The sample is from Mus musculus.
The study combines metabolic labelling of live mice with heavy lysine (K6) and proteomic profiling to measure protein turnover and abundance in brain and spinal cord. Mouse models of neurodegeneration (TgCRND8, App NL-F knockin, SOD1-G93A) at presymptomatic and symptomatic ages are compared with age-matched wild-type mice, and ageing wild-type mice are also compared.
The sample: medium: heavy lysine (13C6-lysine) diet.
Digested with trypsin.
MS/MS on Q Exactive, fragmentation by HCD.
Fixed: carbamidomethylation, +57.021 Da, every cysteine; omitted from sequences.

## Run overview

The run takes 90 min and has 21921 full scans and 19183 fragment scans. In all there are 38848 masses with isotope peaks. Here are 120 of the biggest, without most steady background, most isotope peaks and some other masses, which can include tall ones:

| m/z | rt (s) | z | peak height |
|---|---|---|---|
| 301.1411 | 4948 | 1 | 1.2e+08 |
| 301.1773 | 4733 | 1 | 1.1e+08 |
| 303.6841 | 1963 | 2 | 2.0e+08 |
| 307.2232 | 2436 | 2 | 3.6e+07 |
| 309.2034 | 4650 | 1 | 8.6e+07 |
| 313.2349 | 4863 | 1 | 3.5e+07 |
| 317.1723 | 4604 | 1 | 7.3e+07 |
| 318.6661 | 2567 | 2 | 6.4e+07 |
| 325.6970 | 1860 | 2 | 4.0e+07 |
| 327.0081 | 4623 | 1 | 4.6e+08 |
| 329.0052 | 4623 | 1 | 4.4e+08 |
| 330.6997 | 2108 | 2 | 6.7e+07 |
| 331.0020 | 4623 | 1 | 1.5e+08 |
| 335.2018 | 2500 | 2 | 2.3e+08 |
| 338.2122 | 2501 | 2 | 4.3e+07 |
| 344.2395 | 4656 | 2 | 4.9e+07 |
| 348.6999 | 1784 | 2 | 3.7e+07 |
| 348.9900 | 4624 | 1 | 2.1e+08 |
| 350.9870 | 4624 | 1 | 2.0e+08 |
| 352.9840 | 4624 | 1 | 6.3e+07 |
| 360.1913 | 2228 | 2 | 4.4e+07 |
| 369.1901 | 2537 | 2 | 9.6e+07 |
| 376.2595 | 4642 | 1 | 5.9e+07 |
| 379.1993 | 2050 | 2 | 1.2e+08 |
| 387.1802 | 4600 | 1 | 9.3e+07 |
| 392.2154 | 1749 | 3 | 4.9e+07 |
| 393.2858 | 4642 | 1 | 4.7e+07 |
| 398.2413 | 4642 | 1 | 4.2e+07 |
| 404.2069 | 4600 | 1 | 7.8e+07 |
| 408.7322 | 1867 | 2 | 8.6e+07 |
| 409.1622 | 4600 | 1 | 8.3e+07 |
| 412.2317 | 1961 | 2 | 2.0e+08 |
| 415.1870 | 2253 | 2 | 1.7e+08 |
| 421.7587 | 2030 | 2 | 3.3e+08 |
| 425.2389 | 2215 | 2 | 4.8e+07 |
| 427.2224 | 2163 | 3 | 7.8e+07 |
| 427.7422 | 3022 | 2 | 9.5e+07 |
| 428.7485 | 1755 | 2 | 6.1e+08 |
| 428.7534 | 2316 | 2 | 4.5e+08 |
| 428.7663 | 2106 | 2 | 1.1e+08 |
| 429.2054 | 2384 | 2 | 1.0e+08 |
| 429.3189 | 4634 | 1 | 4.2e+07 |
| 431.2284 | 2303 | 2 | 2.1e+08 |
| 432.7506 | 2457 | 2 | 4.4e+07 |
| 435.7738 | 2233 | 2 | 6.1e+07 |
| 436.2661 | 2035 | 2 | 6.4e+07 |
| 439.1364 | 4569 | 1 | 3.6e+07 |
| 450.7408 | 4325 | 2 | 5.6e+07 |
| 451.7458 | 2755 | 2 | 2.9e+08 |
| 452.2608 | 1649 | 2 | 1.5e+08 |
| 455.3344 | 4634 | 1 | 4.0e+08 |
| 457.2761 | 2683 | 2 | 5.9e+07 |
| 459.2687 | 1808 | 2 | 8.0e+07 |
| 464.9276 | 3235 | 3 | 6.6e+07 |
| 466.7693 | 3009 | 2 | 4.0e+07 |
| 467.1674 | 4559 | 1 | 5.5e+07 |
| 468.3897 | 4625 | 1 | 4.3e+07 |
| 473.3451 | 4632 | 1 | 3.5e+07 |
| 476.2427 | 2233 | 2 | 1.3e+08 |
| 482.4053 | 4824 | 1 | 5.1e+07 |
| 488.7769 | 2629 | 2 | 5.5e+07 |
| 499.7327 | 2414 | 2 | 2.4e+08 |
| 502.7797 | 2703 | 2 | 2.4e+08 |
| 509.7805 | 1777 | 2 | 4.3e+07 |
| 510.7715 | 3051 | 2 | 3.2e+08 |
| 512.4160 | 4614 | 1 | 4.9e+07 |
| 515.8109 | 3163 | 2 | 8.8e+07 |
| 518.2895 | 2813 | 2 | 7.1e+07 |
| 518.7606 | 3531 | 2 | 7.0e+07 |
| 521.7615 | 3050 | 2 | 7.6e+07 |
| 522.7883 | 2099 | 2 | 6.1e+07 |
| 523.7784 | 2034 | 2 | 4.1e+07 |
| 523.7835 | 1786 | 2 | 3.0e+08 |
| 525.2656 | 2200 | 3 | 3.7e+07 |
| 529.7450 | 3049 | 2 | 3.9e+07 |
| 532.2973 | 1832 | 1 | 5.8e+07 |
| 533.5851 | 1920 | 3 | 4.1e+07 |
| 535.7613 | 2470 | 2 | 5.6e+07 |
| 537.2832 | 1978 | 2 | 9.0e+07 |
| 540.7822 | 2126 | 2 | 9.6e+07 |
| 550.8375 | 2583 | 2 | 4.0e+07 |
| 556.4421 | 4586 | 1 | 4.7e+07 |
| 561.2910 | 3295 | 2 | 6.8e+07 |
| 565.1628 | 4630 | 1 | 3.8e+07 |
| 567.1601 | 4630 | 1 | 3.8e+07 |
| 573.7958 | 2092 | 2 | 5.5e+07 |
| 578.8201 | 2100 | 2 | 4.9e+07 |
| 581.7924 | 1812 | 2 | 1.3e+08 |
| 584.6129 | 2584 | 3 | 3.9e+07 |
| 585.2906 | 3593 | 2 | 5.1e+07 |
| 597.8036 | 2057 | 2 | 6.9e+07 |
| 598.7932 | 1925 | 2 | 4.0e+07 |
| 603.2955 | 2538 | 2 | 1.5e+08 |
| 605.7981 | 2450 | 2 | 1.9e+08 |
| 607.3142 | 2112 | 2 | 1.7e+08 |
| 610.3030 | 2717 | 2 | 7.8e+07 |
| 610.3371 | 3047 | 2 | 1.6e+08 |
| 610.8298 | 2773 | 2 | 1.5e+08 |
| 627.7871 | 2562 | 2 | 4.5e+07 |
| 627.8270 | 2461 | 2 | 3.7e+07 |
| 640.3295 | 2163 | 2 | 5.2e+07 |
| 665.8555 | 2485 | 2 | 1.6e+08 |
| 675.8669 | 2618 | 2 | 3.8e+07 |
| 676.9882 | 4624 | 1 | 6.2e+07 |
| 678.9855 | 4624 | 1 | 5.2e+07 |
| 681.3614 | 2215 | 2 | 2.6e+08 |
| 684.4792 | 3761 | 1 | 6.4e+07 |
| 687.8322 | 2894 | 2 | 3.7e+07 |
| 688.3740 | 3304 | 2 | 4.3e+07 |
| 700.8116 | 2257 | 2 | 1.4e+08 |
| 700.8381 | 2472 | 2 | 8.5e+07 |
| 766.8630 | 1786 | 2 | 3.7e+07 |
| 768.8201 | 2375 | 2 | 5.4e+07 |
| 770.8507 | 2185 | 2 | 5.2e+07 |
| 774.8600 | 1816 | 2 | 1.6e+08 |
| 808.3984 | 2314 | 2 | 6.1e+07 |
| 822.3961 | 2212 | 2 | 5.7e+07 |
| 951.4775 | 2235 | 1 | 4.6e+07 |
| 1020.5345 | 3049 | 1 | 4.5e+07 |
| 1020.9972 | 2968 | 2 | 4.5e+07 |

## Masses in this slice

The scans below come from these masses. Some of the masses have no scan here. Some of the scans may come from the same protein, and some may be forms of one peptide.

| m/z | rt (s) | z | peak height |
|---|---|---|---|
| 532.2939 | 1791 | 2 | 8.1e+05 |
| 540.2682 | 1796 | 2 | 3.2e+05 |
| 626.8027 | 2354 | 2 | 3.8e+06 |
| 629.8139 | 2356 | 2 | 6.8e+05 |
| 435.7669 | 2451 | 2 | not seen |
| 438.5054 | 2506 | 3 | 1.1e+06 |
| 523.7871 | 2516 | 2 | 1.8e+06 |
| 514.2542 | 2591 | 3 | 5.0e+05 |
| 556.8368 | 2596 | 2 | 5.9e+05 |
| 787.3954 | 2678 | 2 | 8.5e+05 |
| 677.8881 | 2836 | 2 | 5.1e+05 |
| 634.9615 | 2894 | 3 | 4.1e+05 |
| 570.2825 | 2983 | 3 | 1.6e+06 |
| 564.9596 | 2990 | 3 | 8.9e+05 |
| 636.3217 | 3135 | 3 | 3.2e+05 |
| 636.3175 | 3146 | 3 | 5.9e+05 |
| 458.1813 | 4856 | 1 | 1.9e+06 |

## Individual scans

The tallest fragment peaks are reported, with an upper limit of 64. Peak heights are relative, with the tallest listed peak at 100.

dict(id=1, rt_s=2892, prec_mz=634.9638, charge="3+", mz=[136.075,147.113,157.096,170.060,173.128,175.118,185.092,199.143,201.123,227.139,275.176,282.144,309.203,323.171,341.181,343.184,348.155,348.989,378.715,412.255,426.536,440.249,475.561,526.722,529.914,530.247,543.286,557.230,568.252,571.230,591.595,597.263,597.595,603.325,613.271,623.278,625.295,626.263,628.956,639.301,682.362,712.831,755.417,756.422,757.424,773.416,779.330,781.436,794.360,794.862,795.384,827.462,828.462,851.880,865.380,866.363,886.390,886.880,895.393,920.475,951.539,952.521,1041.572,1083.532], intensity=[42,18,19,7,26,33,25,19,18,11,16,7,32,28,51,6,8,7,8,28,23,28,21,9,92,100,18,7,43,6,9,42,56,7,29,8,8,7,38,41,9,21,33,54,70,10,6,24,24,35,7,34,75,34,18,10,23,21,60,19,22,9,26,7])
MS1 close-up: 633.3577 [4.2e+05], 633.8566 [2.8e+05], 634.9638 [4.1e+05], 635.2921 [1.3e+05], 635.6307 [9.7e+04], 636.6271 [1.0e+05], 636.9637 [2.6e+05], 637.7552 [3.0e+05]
Interpretation: LSDYFPKPYPNPEAAR and a potassium ion in place of a proton (+37.956 Da), position not fixed by the fragments
Probability correct: 40%
Competing matches: something unlisted (confidence 60%)
Fragment matches: immonium Y = 136.075 | a2 = 173.128 | y1 = 175.118 | b2 = 201.123 | y9^2 = 526.722 | y13^3 = 529.914 | y13^3+i = 530.247 | y14^3 = 568.252 | y15^3 = 597.263 | y15^3+i = 597.595 | precursor-H2O^3 = 628.956 | y11^2 = 639.301 | y12^2 = 712.831 | y13^2 = 794.360 | y13^2+i = 794.862 | y14^2 = 851.880 | y15-H2O^2 = 886.390 | y15-NH3^2 = 886.880 | y15^2 = 895.393

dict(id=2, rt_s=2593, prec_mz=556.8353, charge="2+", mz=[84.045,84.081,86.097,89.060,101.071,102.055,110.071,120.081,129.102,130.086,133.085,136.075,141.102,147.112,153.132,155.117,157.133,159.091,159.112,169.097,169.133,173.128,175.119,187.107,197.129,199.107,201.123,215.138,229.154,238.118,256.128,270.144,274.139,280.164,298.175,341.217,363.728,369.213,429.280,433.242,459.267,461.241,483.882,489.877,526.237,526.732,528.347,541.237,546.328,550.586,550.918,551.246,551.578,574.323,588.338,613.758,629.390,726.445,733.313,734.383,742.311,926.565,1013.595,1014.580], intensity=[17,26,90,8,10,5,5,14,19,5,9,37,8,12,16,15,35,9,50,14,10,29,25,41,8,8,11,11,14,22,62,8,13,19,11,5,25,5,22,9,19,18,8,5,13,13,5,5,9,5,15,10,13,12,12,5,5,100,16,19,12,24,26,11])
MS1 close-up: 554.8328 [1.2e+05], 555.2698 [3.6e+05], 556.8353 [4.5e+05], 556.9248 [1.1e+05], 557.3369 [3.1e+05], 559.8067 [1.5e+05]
Interpretation: VSSLPTVYLK(+6.02)
Probability correct: 99%
Fragment matches: immonium L/I = 86.097 | immonium Y = 136.075 | y1 = 153.132 | a2 = 159.112 | b2-H2O = 169.097 | int. SL-CO = 173.128 | b2 = 187.107 | int. PT = 199.107 | int. SL = 201.123 | b3-H2O = 256.128 | b3 = 274.139 | int. SLP-H2O = 280.164 | int. SLP = 298.175 | y6^2 = 363.728 | b4-H2O = 369.213 | y3 = 429.280 | int. PTVY = 461.241 | y4 = 528.347 | int. PTVYL = 574.323 | y5 = 629.390 | y6 = 726.445 | y8 = 926.565 | y9 = 1013.595

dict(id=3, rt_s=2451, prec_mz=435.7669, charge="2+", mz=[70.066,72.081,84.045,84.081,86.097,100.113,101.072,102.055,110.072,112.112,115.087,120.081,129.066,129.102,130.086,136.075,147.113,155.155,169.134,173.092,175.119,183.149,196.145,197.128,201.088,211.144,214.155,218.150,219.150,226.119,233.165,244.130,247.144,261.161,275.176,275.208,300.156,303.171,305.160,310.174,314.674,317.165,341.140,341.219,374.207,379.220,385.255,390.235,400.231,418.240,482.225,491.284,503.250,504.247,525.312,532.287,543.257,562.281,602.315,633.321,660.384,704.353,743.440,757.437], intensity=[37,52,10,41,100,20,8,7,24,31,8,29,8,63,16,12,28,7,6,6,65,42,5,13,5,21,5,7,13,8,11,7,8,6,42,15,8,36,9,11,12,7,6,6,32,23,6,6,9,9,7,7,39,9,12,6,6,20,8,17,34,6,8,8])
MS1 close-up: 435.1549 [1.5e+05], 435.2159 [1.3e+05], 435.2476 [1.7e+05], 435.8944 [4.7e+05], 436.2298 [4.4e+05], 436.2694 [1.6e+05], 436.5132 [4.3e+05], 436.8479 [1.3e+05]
Interpretation: not identified

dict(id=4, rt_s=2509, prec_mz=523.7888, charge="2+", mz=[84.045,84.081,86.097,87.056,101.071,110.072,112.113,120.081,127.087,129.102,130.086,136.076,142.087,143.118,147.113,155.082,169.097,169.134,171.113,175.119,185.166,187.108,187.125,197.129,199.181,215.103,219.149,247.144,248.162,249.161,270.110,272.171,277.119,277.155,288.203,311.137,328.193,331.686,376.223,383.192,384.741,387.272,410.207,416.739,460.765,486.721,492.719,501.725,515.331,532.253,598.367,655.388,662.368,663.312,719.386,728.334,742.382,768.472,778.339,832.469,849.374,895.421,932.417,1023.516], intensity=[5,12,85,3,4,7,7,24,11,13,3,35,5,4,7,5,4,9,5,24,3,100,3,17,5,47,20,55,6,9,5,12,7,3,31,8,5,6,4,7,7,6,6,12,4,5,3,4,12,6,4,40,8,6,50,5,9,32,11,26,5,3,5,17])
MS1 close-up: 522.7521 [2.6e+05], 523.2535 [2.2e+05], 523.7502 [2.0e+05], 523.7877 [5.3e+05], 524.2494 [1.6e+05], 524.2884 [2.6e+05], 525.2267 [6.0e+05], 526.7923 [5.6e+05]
Interpretation: DVLGM(+15.99)QVLR
Probability correct: 99%
Fragment matches: immonium Q-NH3 = 84.045 | immonium L/I = 86.097 | immonium Q = 101.071 | int. LG-CO = 143.118 | int. LG = 171.113 | y1 = 175.119 | a2 = 187.108 | b2 = 215.103 | y2 = 288.203 | y5^2 = 331.686 | y7-CH4SO^2 = 384.741 | y3 = 387.272 | y7^2 = 416.739 | y4 = 515.331 | y5-CH4SO = 598.367 | y6-CH4SO = 655.388 | y5 = 662.368 | y6 = 719.386 | y7-CH4SO = 768.472 | y7 = 832.469

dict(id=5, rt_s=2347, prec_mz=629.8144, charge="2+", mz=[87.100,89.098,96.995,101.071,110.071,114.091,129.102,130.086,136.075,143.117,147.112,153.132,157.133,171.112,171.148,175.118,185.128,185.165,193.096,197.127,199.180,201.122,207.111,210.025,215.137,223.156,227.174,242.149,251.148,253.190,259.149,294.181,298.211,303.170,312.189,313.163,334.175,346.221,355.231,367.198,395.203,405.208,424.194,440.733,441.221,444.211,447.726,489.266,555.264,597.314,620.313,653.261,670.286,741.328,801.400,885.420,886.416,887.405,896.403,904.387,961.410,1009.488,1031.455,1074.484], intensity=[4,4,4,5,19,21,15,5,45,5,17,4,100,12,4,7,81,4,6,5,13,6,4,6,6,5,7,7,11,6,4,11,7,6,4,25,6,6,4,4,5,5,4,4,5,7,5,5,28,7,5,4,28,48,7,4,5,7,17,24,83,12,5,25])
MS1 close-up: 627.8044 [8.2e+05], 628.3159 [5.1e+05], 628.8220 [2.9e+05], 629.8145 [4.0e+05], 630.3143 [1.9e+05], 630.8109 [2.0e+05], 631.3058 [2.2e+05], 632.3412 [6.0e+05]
Interpretation: ALLGYADNQCK(+6.02)
Probability correct: 99%
Fragment matches: immonium Q = 101.071 | immonium Y = 136.075 | int. LG-CO = 143.117 | y1 = 153.132 | a2 = 157.133 | int. LG = 171.112 | b2 = 185.128 | int. LL-CO = 199.180 | int. LL = 227.174 | b3 = 298.211 | y2 = 313.163 | int. LGY = 334.175 | b4 = 355.231 | y3-NH3 = 424.194 | y3 = 441.221 | y4 = 555.264 | y5-NH3 = 653.261 | y5 = 670.286 | y6 = 741.328 | y7 = 904.387 | y8 = 961.410 | y9 = 1074.484

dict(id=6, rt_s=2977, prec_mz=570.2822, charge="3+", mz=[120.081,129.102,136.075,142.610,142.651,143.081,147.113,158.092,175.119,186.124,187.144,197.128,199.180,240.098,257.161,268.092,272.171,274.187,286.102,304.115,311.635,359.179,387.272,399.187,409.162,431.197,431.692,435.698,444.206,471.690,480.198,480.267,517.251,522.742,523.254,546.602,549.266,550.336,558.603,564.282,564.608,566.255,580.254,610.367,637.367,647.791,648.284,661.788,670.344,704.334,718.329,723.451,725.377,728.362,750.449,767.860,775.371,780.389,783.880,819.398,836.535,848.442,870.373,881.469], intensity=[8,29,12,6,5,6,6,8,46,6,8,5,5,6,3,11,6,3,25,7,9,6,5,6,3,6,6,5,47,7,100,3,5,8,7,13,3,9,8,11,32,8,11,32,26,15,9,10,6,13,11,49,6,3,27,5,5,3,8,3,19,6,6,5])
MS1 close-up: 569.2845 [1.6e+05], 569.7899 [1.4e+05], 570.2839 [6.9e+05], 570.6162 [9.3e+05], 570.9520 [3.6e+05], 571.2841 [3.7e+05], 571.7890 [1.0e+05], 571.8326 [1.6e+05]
Interpretation: AANNGALPPDLSYIVR and a calcium ion in place of two protons (+37.947 Da), position not fixed by the fragments
Probability correct: 90%
Fragment matches: immonium Y = 136.075 | b2 = 143.081 | y1-NH3 = 158.092 | y1 = 175.119 | b3-NH3 = 240.098 | y2-NH3 = 257.161 | y2 = 274.187 | y3 = 387.272 | y15^3 = 546.602 | y9^2 = 549.266 | y4 = 550.336 | precursor-H2O^3 = 564.282 | precursor-NH3^3 = 564.608 | y5 = 637.367 | y6 = 750.449 | y14-NH3^2 = 775.371 | y14^2 = 783.880 | y15^2 = 819.398

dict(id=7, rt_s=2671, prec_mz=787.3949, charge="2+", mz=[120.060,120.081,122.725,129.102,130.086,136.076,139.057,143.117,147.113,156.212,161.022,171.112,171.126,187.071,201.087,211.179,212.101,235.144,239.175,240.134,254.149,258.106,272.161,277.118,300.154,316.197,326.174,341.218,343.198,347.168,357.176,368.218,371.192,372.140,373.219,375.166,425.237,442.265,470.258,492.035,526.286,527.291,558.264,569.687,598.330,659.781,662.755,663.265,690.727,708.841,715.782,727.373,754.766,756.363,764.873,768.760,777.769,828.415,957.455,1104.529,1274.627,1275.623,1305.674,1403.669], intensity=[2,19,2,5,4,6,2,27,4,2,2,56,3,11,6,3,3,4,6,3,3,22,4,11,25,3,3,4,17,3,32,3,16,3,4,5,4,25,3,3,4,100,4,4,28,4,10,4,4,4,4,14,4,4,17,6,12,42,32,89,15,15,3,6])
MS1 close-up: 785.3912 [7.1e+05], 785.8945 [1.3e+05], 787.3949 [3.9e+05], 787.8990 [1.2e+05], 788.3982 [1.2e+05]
Interpretation: VAEGIFETEAPGGYK(+6.02)
Probability correct: 99%
Fragment matches: immonium F = 120.081 | immonium Y = 136.076 | a2 = 143.117 | b2 = 171.112 | int. EG = 187.071 | int. AE = 201.087 | int. PGG = 212.101 | int. AEG = 258.106 | a3 = 272.161 | int. FE = 277.118 | b3 = 300.154 | y2 = 316.197 | b4 = 357.176 | int. AEGI = 371.192 | y3 = 373.219 | int. PGGY = 375.166 | a5 = 442.265 | b5 = 470.258 | y5 = 527.291 | y6 = 598.330 | y7 = 727.373 | y8 = 828.415 | y9 = 957.455 | y10 = 1104.529 | y12 = 1274.627 | y12+i = 1275.623 | y13 = 1403.669

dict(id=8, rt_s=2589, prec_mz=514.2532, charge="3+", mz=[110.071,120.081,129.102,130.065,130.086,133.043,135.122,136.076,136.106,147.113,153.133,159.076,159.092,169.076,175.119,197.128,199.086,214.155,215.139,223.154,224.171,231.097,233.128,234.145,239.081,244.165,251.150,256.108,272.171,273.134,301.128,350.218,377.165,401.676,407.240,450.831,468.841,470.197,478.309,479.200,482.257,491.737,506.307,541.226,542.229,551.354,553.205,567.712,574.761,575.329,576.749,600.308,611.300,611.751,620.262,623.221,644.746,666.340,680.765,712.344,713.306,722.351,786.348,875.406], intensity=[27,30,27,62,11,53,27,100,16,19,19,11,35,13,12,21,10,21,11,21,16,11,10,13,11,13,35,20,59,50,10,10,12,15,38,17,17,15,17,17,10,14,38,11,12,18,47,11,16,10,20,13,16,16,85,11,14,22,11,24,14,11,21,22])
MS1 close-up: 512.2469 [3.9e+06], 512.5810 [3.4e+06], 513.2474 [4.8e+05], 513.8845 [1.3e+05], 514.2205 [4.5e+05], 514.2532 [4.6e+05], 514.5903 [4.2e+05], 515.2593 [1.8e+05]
Interpretation: HLVGVCYTEEEAK(+6.02)
Probability correct: 99%
Fragment matches: immonium H = 110.071 | immonium C(cam) = 133.043 | y1-H2O = 135.122 | immonium Y = 136.076 | y1-NH3 = 136.106 | y1 = 153.133 | a2 = 223.154 | y2 = 224.171 | b2 = 251.150 | b3 = 350.218 | b4 = 407.240 | a5 = 478.309 | y4 = 482.257 | b5 = 506.307 | y5 = 611.300 | b6 = 666.340 | y6 = 712.344 | y7 = 875.406

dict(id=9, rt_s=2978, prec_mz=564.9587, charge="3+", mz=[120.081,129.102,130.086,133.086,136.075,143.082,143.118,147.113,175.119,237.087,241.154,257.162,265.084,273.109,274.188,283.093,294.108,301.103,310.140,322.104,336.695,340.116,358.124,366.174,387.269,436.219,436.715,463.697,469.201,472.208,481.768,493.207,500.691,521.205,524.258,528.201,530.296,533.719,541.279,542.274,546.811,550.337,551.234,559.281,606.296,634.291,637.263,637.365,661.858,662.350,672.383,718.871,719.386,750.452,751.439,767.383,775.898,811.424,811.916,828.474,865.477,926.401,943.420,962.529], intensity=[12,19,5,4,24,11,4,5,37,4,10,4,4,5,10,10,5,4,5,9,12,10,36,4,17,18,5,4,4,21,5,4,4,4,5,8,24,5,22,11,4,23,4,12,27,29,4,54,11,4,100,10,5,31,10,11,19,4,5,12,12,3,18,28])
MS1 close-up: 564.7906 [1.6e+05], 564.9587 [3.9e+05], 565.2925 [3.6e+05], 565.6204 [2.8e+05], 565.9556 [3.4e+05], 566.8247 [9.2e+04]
Interpretation: no peptide assigned

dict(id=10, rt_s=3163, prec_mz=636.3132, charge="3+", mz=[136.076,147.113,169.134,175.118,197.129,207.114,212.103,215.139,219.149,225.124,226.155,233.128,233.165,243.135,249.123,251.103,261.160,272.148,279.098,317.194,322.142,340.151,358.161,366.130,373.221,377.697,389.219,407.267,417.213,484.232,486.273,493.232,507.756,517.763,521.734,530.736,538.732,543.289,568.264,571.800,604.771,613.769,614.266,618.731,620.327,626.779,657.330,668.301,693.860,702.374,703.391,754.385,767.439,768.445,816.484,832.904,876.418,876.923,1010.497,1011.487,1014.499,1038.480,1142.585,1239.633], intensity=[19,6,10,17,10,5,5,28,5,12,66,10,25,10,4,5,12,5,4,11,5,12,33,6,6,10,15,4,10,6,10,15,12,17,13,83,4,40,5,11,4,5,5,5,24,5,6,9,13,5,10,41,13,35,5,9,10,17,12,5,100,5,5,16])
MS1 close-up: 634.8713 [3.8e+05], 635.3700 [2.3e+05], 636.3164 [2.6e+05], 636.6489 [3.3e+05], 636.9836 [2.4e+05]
Interpretation: (+42.01)-LSDYFPKPYPNPEAAR
Probability correct: 80%
Competing matches: something unlisted (confidence 20%)
Fragment matches: immonium Y = 136.076 | y1 = 175.118 | int. PN = 212.103 | a2 = 215.139 | b2-H2O = 225.124 | int. PK = 226.155 | b2 = 243.135 | int. DY-CO = 251.103 | y5^2 = 272.148 | int. DY = 279.098 | y3 = 317.194 | b3-H2O = 340.151 | b3 = 358.161 | int. SDY = 366.130 | int. FPK = 373.221 | y7^2 = 377.697 | int. KPY = 389.219 | int. PKPY = 486.273 | y9^2 = 507.756 | y5 = 543.289 | y10^2 = 571.800 | y11^2 = 620.327 | y6 = 657.330 | y12^2 = 693.860 | y7 = 754.385 | y14^2 = 832.904 | y15^2 = 876.418 | y15^2+i = 876.923 | y9 = 1014.499 | y10 = 1142.585 | y11 = 1239.633

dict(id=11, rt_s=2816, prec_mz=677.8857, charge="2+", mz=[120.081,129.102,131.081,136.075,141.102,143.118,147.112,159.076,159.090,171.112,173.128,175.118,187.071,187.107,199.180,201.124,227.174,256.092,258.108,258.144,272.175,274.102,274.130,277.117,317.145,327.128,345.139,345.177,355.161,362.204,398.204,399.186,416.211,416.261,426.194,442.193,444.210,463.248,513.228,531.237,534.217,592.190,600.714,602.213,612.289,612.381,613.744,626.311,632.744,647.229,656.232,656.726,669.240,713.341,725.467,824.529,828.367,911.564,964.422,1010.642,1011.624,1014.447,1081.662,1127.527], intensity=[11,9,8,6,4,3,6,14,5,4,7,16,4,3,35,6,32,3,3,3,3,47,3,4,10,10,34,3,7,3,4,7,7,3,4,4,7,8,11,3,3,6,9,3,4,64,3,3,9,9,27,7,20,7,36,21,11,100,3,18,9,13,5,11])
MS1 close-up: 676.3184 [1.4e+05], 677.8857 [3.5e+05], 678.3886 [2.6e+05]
Interpretation: SADAVSVIPVLQR
Probability correct: 99%
Fragment matches: a2 = 131.081 | int. AV-CO = 143.118 | b2 = 159.076 | int. AV = 171.112 | y1 = 175.118 | int. AD = 187.071 | int. VS = 187.107 | b3-H2O = 256.092 | int. ADA = 258.108 | int. AVS = 258.144 | b3 = 274.102 | a4 = 317.145 | b4-H2O = 327.128 | b4 = 345.139 | a5 = 416.211 | y3 = 416.261 | b5-H2O = 426.194 | b5 = 444.210 | b6-H2O = 513.228 | b6 = 531.237 | b7-H2O = 612.289 | y5 = 612.381 | y6 = 725.467 | y7 = 824.529 | y8 = 911.564 | y9 = 1010.642 | y10 = 1081.662

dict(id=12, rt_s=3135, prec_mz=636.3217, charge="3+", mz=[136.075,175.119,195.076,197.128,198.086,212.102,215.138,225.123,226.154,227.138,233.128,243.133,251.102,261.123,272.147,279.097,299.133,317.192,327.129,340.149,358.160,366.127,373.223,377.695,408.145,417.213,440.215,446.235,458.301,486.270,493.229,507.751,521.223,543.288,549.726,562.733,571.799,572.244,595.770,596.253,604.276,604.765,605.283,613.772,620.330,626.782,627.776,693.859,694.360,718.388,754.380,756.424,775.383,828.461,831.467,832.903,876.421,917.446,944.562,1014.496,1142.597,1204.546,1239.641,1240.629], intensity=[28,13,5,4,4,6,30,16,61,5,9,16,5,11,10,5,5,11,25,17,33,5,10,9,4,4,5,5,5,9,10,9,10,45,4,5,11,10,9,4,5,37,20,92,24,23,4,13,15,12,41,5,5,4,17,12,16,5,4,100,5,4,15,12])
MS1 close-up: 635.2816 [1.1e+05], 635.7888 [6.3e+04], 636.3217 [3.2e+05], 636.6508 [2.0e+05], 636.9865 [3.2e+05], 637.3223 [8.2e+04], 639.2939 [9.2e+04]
Interpretation: (+42.01)-LSDYFPKPYPNPEAAR
Probability correct: 80%
Competing matches: something unlisted (confidence 20%)
Fragment matches: immonium Y = 136.075 | y1 = 175.119 | int. PN = 212.102 | a2 = 215.138 | b2-H2O = 225.123 | int. PK = 226.154 | int. PY-CO = 233.128 | b2 = 243.133 | int. DY-CO = 251.102 | int. PY = 261.123 | y5^2 = 272.147 | int. DY = 279.097 | y3 = 317.192 | b3-H2O = 340.149 | b3 = 358.160 | int. SDY = 366.127 | int. FPK = 373.223 | y7^2 = 377.695 | y4 = 446.235 | int. PKPY = 486.270 | a4 = 493.229 | y9^2 = 507.751 | b4 = 521.223 | y5 = 543.288 | y10^2 = 571.799 | y11^2 = 620.330 | y12^2 = 693.859 | y12^2+i = 694.360 | y7 = 754.380 | y13^2 = 775.383 | y14^2 = 832.903 | y15^2 = 876.421 | y8 = 917.446 | y9 = 1014.496 | y10 = 1142.597 | y11 = 1239.641

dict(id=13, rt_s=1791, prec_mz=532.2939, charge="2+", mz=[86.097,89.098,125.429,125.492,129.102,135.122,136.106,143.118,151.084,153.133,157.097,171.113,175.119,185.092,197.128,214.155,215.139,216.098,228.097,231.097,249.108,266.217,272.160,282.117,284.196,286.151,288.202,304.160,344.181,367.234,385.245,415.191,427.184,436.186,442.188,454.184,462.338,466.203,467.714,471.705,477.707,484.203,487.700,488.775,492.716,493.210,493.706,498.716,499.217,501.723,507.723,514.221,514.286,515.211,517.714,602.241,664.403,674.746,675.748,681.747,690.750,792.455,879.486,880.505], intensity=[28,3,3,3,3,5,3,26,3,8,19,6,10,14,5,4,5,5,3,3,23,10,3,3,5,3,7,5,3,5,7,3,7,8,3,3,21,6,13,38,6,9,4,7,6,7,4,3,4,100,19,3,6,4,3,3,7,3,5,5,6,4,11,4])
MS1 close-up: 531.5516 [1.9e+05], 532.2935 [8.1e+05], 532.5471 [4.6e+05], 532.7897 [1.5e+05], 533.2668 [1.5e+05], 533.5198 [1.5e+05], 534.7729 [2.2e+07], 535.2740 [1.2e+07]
Interpretation: SPSQSDPVLK(+6.02)
Probability correct: 99%
Fragment matches: immonium L/I = 86.097 | y1-H2O = 135.122 | y1-NH3 = 136.106 | y1 = 153.133 | a2 = 157.097 | b2 = 185.092 | y2 = 266.217 | y4 = 462.338 | y9^2 = 488.775 | int. PSQSD = 515.211 | b6 = 602.241 | y6 = 664.403 | y7 = 792.455 | y8 = 879.486

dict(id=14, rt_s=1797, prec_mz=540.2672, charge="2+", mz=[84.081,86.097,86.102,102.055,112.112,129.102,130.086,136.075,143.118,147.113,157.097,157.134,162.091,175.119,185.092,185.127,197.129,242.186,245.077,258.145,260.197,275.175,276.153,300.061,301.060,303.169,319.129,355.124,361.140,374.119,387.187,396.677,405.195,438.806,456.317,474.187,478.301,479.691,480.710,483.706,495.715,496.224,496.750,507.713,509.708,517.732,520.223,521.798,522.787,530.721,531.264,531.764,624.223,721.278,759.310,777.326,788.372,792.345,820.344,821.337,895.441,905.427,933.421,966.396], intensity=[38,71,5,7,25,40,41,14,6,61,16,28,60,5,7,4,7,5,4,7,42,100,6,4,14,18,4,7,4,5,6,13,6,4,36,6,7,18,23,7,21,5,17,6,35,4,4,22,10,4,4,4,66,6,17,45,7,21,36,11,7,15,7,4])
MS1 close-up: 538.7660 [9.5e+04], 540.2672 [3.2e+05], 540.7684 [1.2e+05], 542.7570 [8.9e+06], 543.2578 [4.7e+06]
Relative to scan 13, this peptide measures about 15.95 Da heavier. Shared peaks include that scan's b2. Shifted by that mass, divided by the ion's charge: that scan's y8 to 895.441, y9^2 to 496.750.
Interpretation: SPSQSDPVLK with a sodium ion in place of a proton (+21.982 Da); the site is not settled
Probability correct: 90%
Fragment matches: immonium K-NH3 = 84.081 | immonium L/I = 86.097 | y1-H2O = 129.102 | y1-NH3 = 130.086 | y1 = 147.113 | a2 = 157.097 | b2 = 185.092 | y2-H2O = 242.186 | y2 = 260.197 | y4 = 456.317 | y9^2 = 496.750 | precursor-H2O^2 = 531.264 | precursor-H2O^2+i = 531.764 | b6 = 624.223 | b7 = 721.278 | a8 = 792.345 | b8 = 820.344 | y8 = 895.441 | a9 = 905.427 | b9 = 933.421

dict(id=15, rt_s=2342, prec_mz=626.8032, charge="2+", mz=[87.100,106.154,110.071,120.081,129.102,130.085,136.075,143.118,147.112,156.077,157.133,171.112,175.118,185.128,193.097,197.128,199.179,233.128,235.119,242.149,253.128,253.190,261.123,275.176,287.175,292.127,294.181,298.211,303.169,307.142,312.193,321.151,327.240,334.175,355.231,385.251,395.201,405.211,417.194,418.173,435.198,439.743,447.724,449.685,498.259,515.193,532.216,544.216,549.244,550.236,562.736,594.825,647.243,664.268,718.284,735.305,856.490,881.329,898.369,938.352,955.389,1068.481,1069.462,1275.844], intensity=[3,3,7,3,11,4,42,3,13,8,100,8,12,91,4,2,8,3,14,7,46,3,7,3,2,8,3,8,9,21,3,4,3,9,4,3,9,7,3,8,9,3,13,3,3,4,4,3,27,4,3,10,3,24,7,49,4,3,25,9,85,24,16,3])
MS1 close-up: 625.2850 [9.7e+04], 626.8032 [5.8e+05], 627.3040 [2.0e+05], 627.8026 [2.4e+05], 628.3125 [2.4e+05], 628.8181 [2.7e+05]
Relative to scan 5, the neutral mass is about 6.02 Da lighter. Recurring here: scan 5's b2, b3 and b4. Shifted by that mass: scan 5's y1 to 147.112, y2 to 307.142, y3 to 435.198, y4 to 549.244, y5 to 664.268.
Interpretation: ALLGYADNQCK
Probability correct: 99%
Fragment matches: y1-H2O = 129.102 | y1-NH3 = 130.085 | immonium Y = 136.075 | int. LG-CO = 143.118 | y1 = 147.112 | a2 = 157.133 | int. LG = 171.112 | b2 = 185.128 | int. GYA = 292.127 | b3 = 298.211 | y2 = 307.142 | a4 = 327.240 | int. LGY = 334.175 | b4 = 355.231 | int. LGYA = 405.211 | y3-NH3 = 418.173 | y3 = 435.198 | y7^2 = 449.685 | y4-NH3 = 532.216 | y4 = 549.244 | y5-NH3 = 647.243 | y5 = 664.268 | y6-NH3 = 718.284 | y6 = 735.305 | y7 = 898.369 | y8 = 955.389 | y9 = 1068.481

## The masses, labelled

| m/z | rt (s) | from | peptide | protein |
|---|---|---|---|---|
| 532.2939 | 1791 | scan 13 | SPSQSDPVLK(+6.02) | Glod4 |
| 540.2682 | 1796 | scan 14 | SPSQSDPVLK + a sodium ion in place of a proton (+21.982 Da) (site open) | Glod4 |
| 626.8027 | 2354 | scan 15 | ALLGYADNQCK | Glod4 |
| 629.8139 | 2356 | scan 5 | ALLGYADNQCK(+6.02) | Glod4 |
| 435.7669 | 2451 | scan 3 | unknown | - |
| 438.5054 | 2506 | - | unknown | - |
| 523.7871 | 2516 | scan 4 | DVLGM(+15.99)QVLR | Glod4 |
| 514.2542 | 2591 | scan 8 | HLVGVCYTEEEAK(+6.02) | Cyc1 |
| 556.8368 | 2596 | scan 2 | VSSLPTVYLK(+6.02) | Ctsd |
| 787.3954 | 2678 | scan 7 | VAEGIFETEAPGGYK(+6.02) | Glod4 |
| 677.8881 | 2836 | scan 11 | SADAVSVIPVLQR | Nudt5 |
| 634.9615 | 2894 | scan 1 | LSDYFPKPYPNPEAAR and a potassium ion in place of a proton (+37.956 Da), position not fixed by the fragments (only a guess) | Cyc1, if the peptide is right |
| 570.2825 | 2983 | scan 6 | AANNGALPPDLSYIVR + a calcium ion in place of two protons (+37.947 Da) (site open) | Cyc1 |
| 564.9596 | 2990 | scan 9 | unknown | - |
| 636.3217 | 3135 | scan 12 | (+42.01)-LSDYFPKPYPNPEAAR (uncertain) | Cyc1, if the peptide is right |
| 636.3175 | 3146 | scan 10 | (+42.01)-LSDYFPKPYPNPEAAR (uncertain) | Cyc1, if the peptide is right |
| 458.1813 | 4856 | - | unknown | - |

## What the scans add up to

- Scans 4, 5, 7, 13, 14 and 15: 4 peptides of Glyoxalase domain-containing protein 4 (Glod4, Q9CPV4). These scans cover residues 25-33, 110-124, 131-140 and 173-183 of its 298 residues.
- Scans 6 and 8: 2 peptides of Cytochrome c1, heme protein, mitochondrial (Cyc1, Q9D0M3). These scans cover residues 134-146 and 187-202 of its 325 residues. Scans 1, 10 and 12 may belong here too.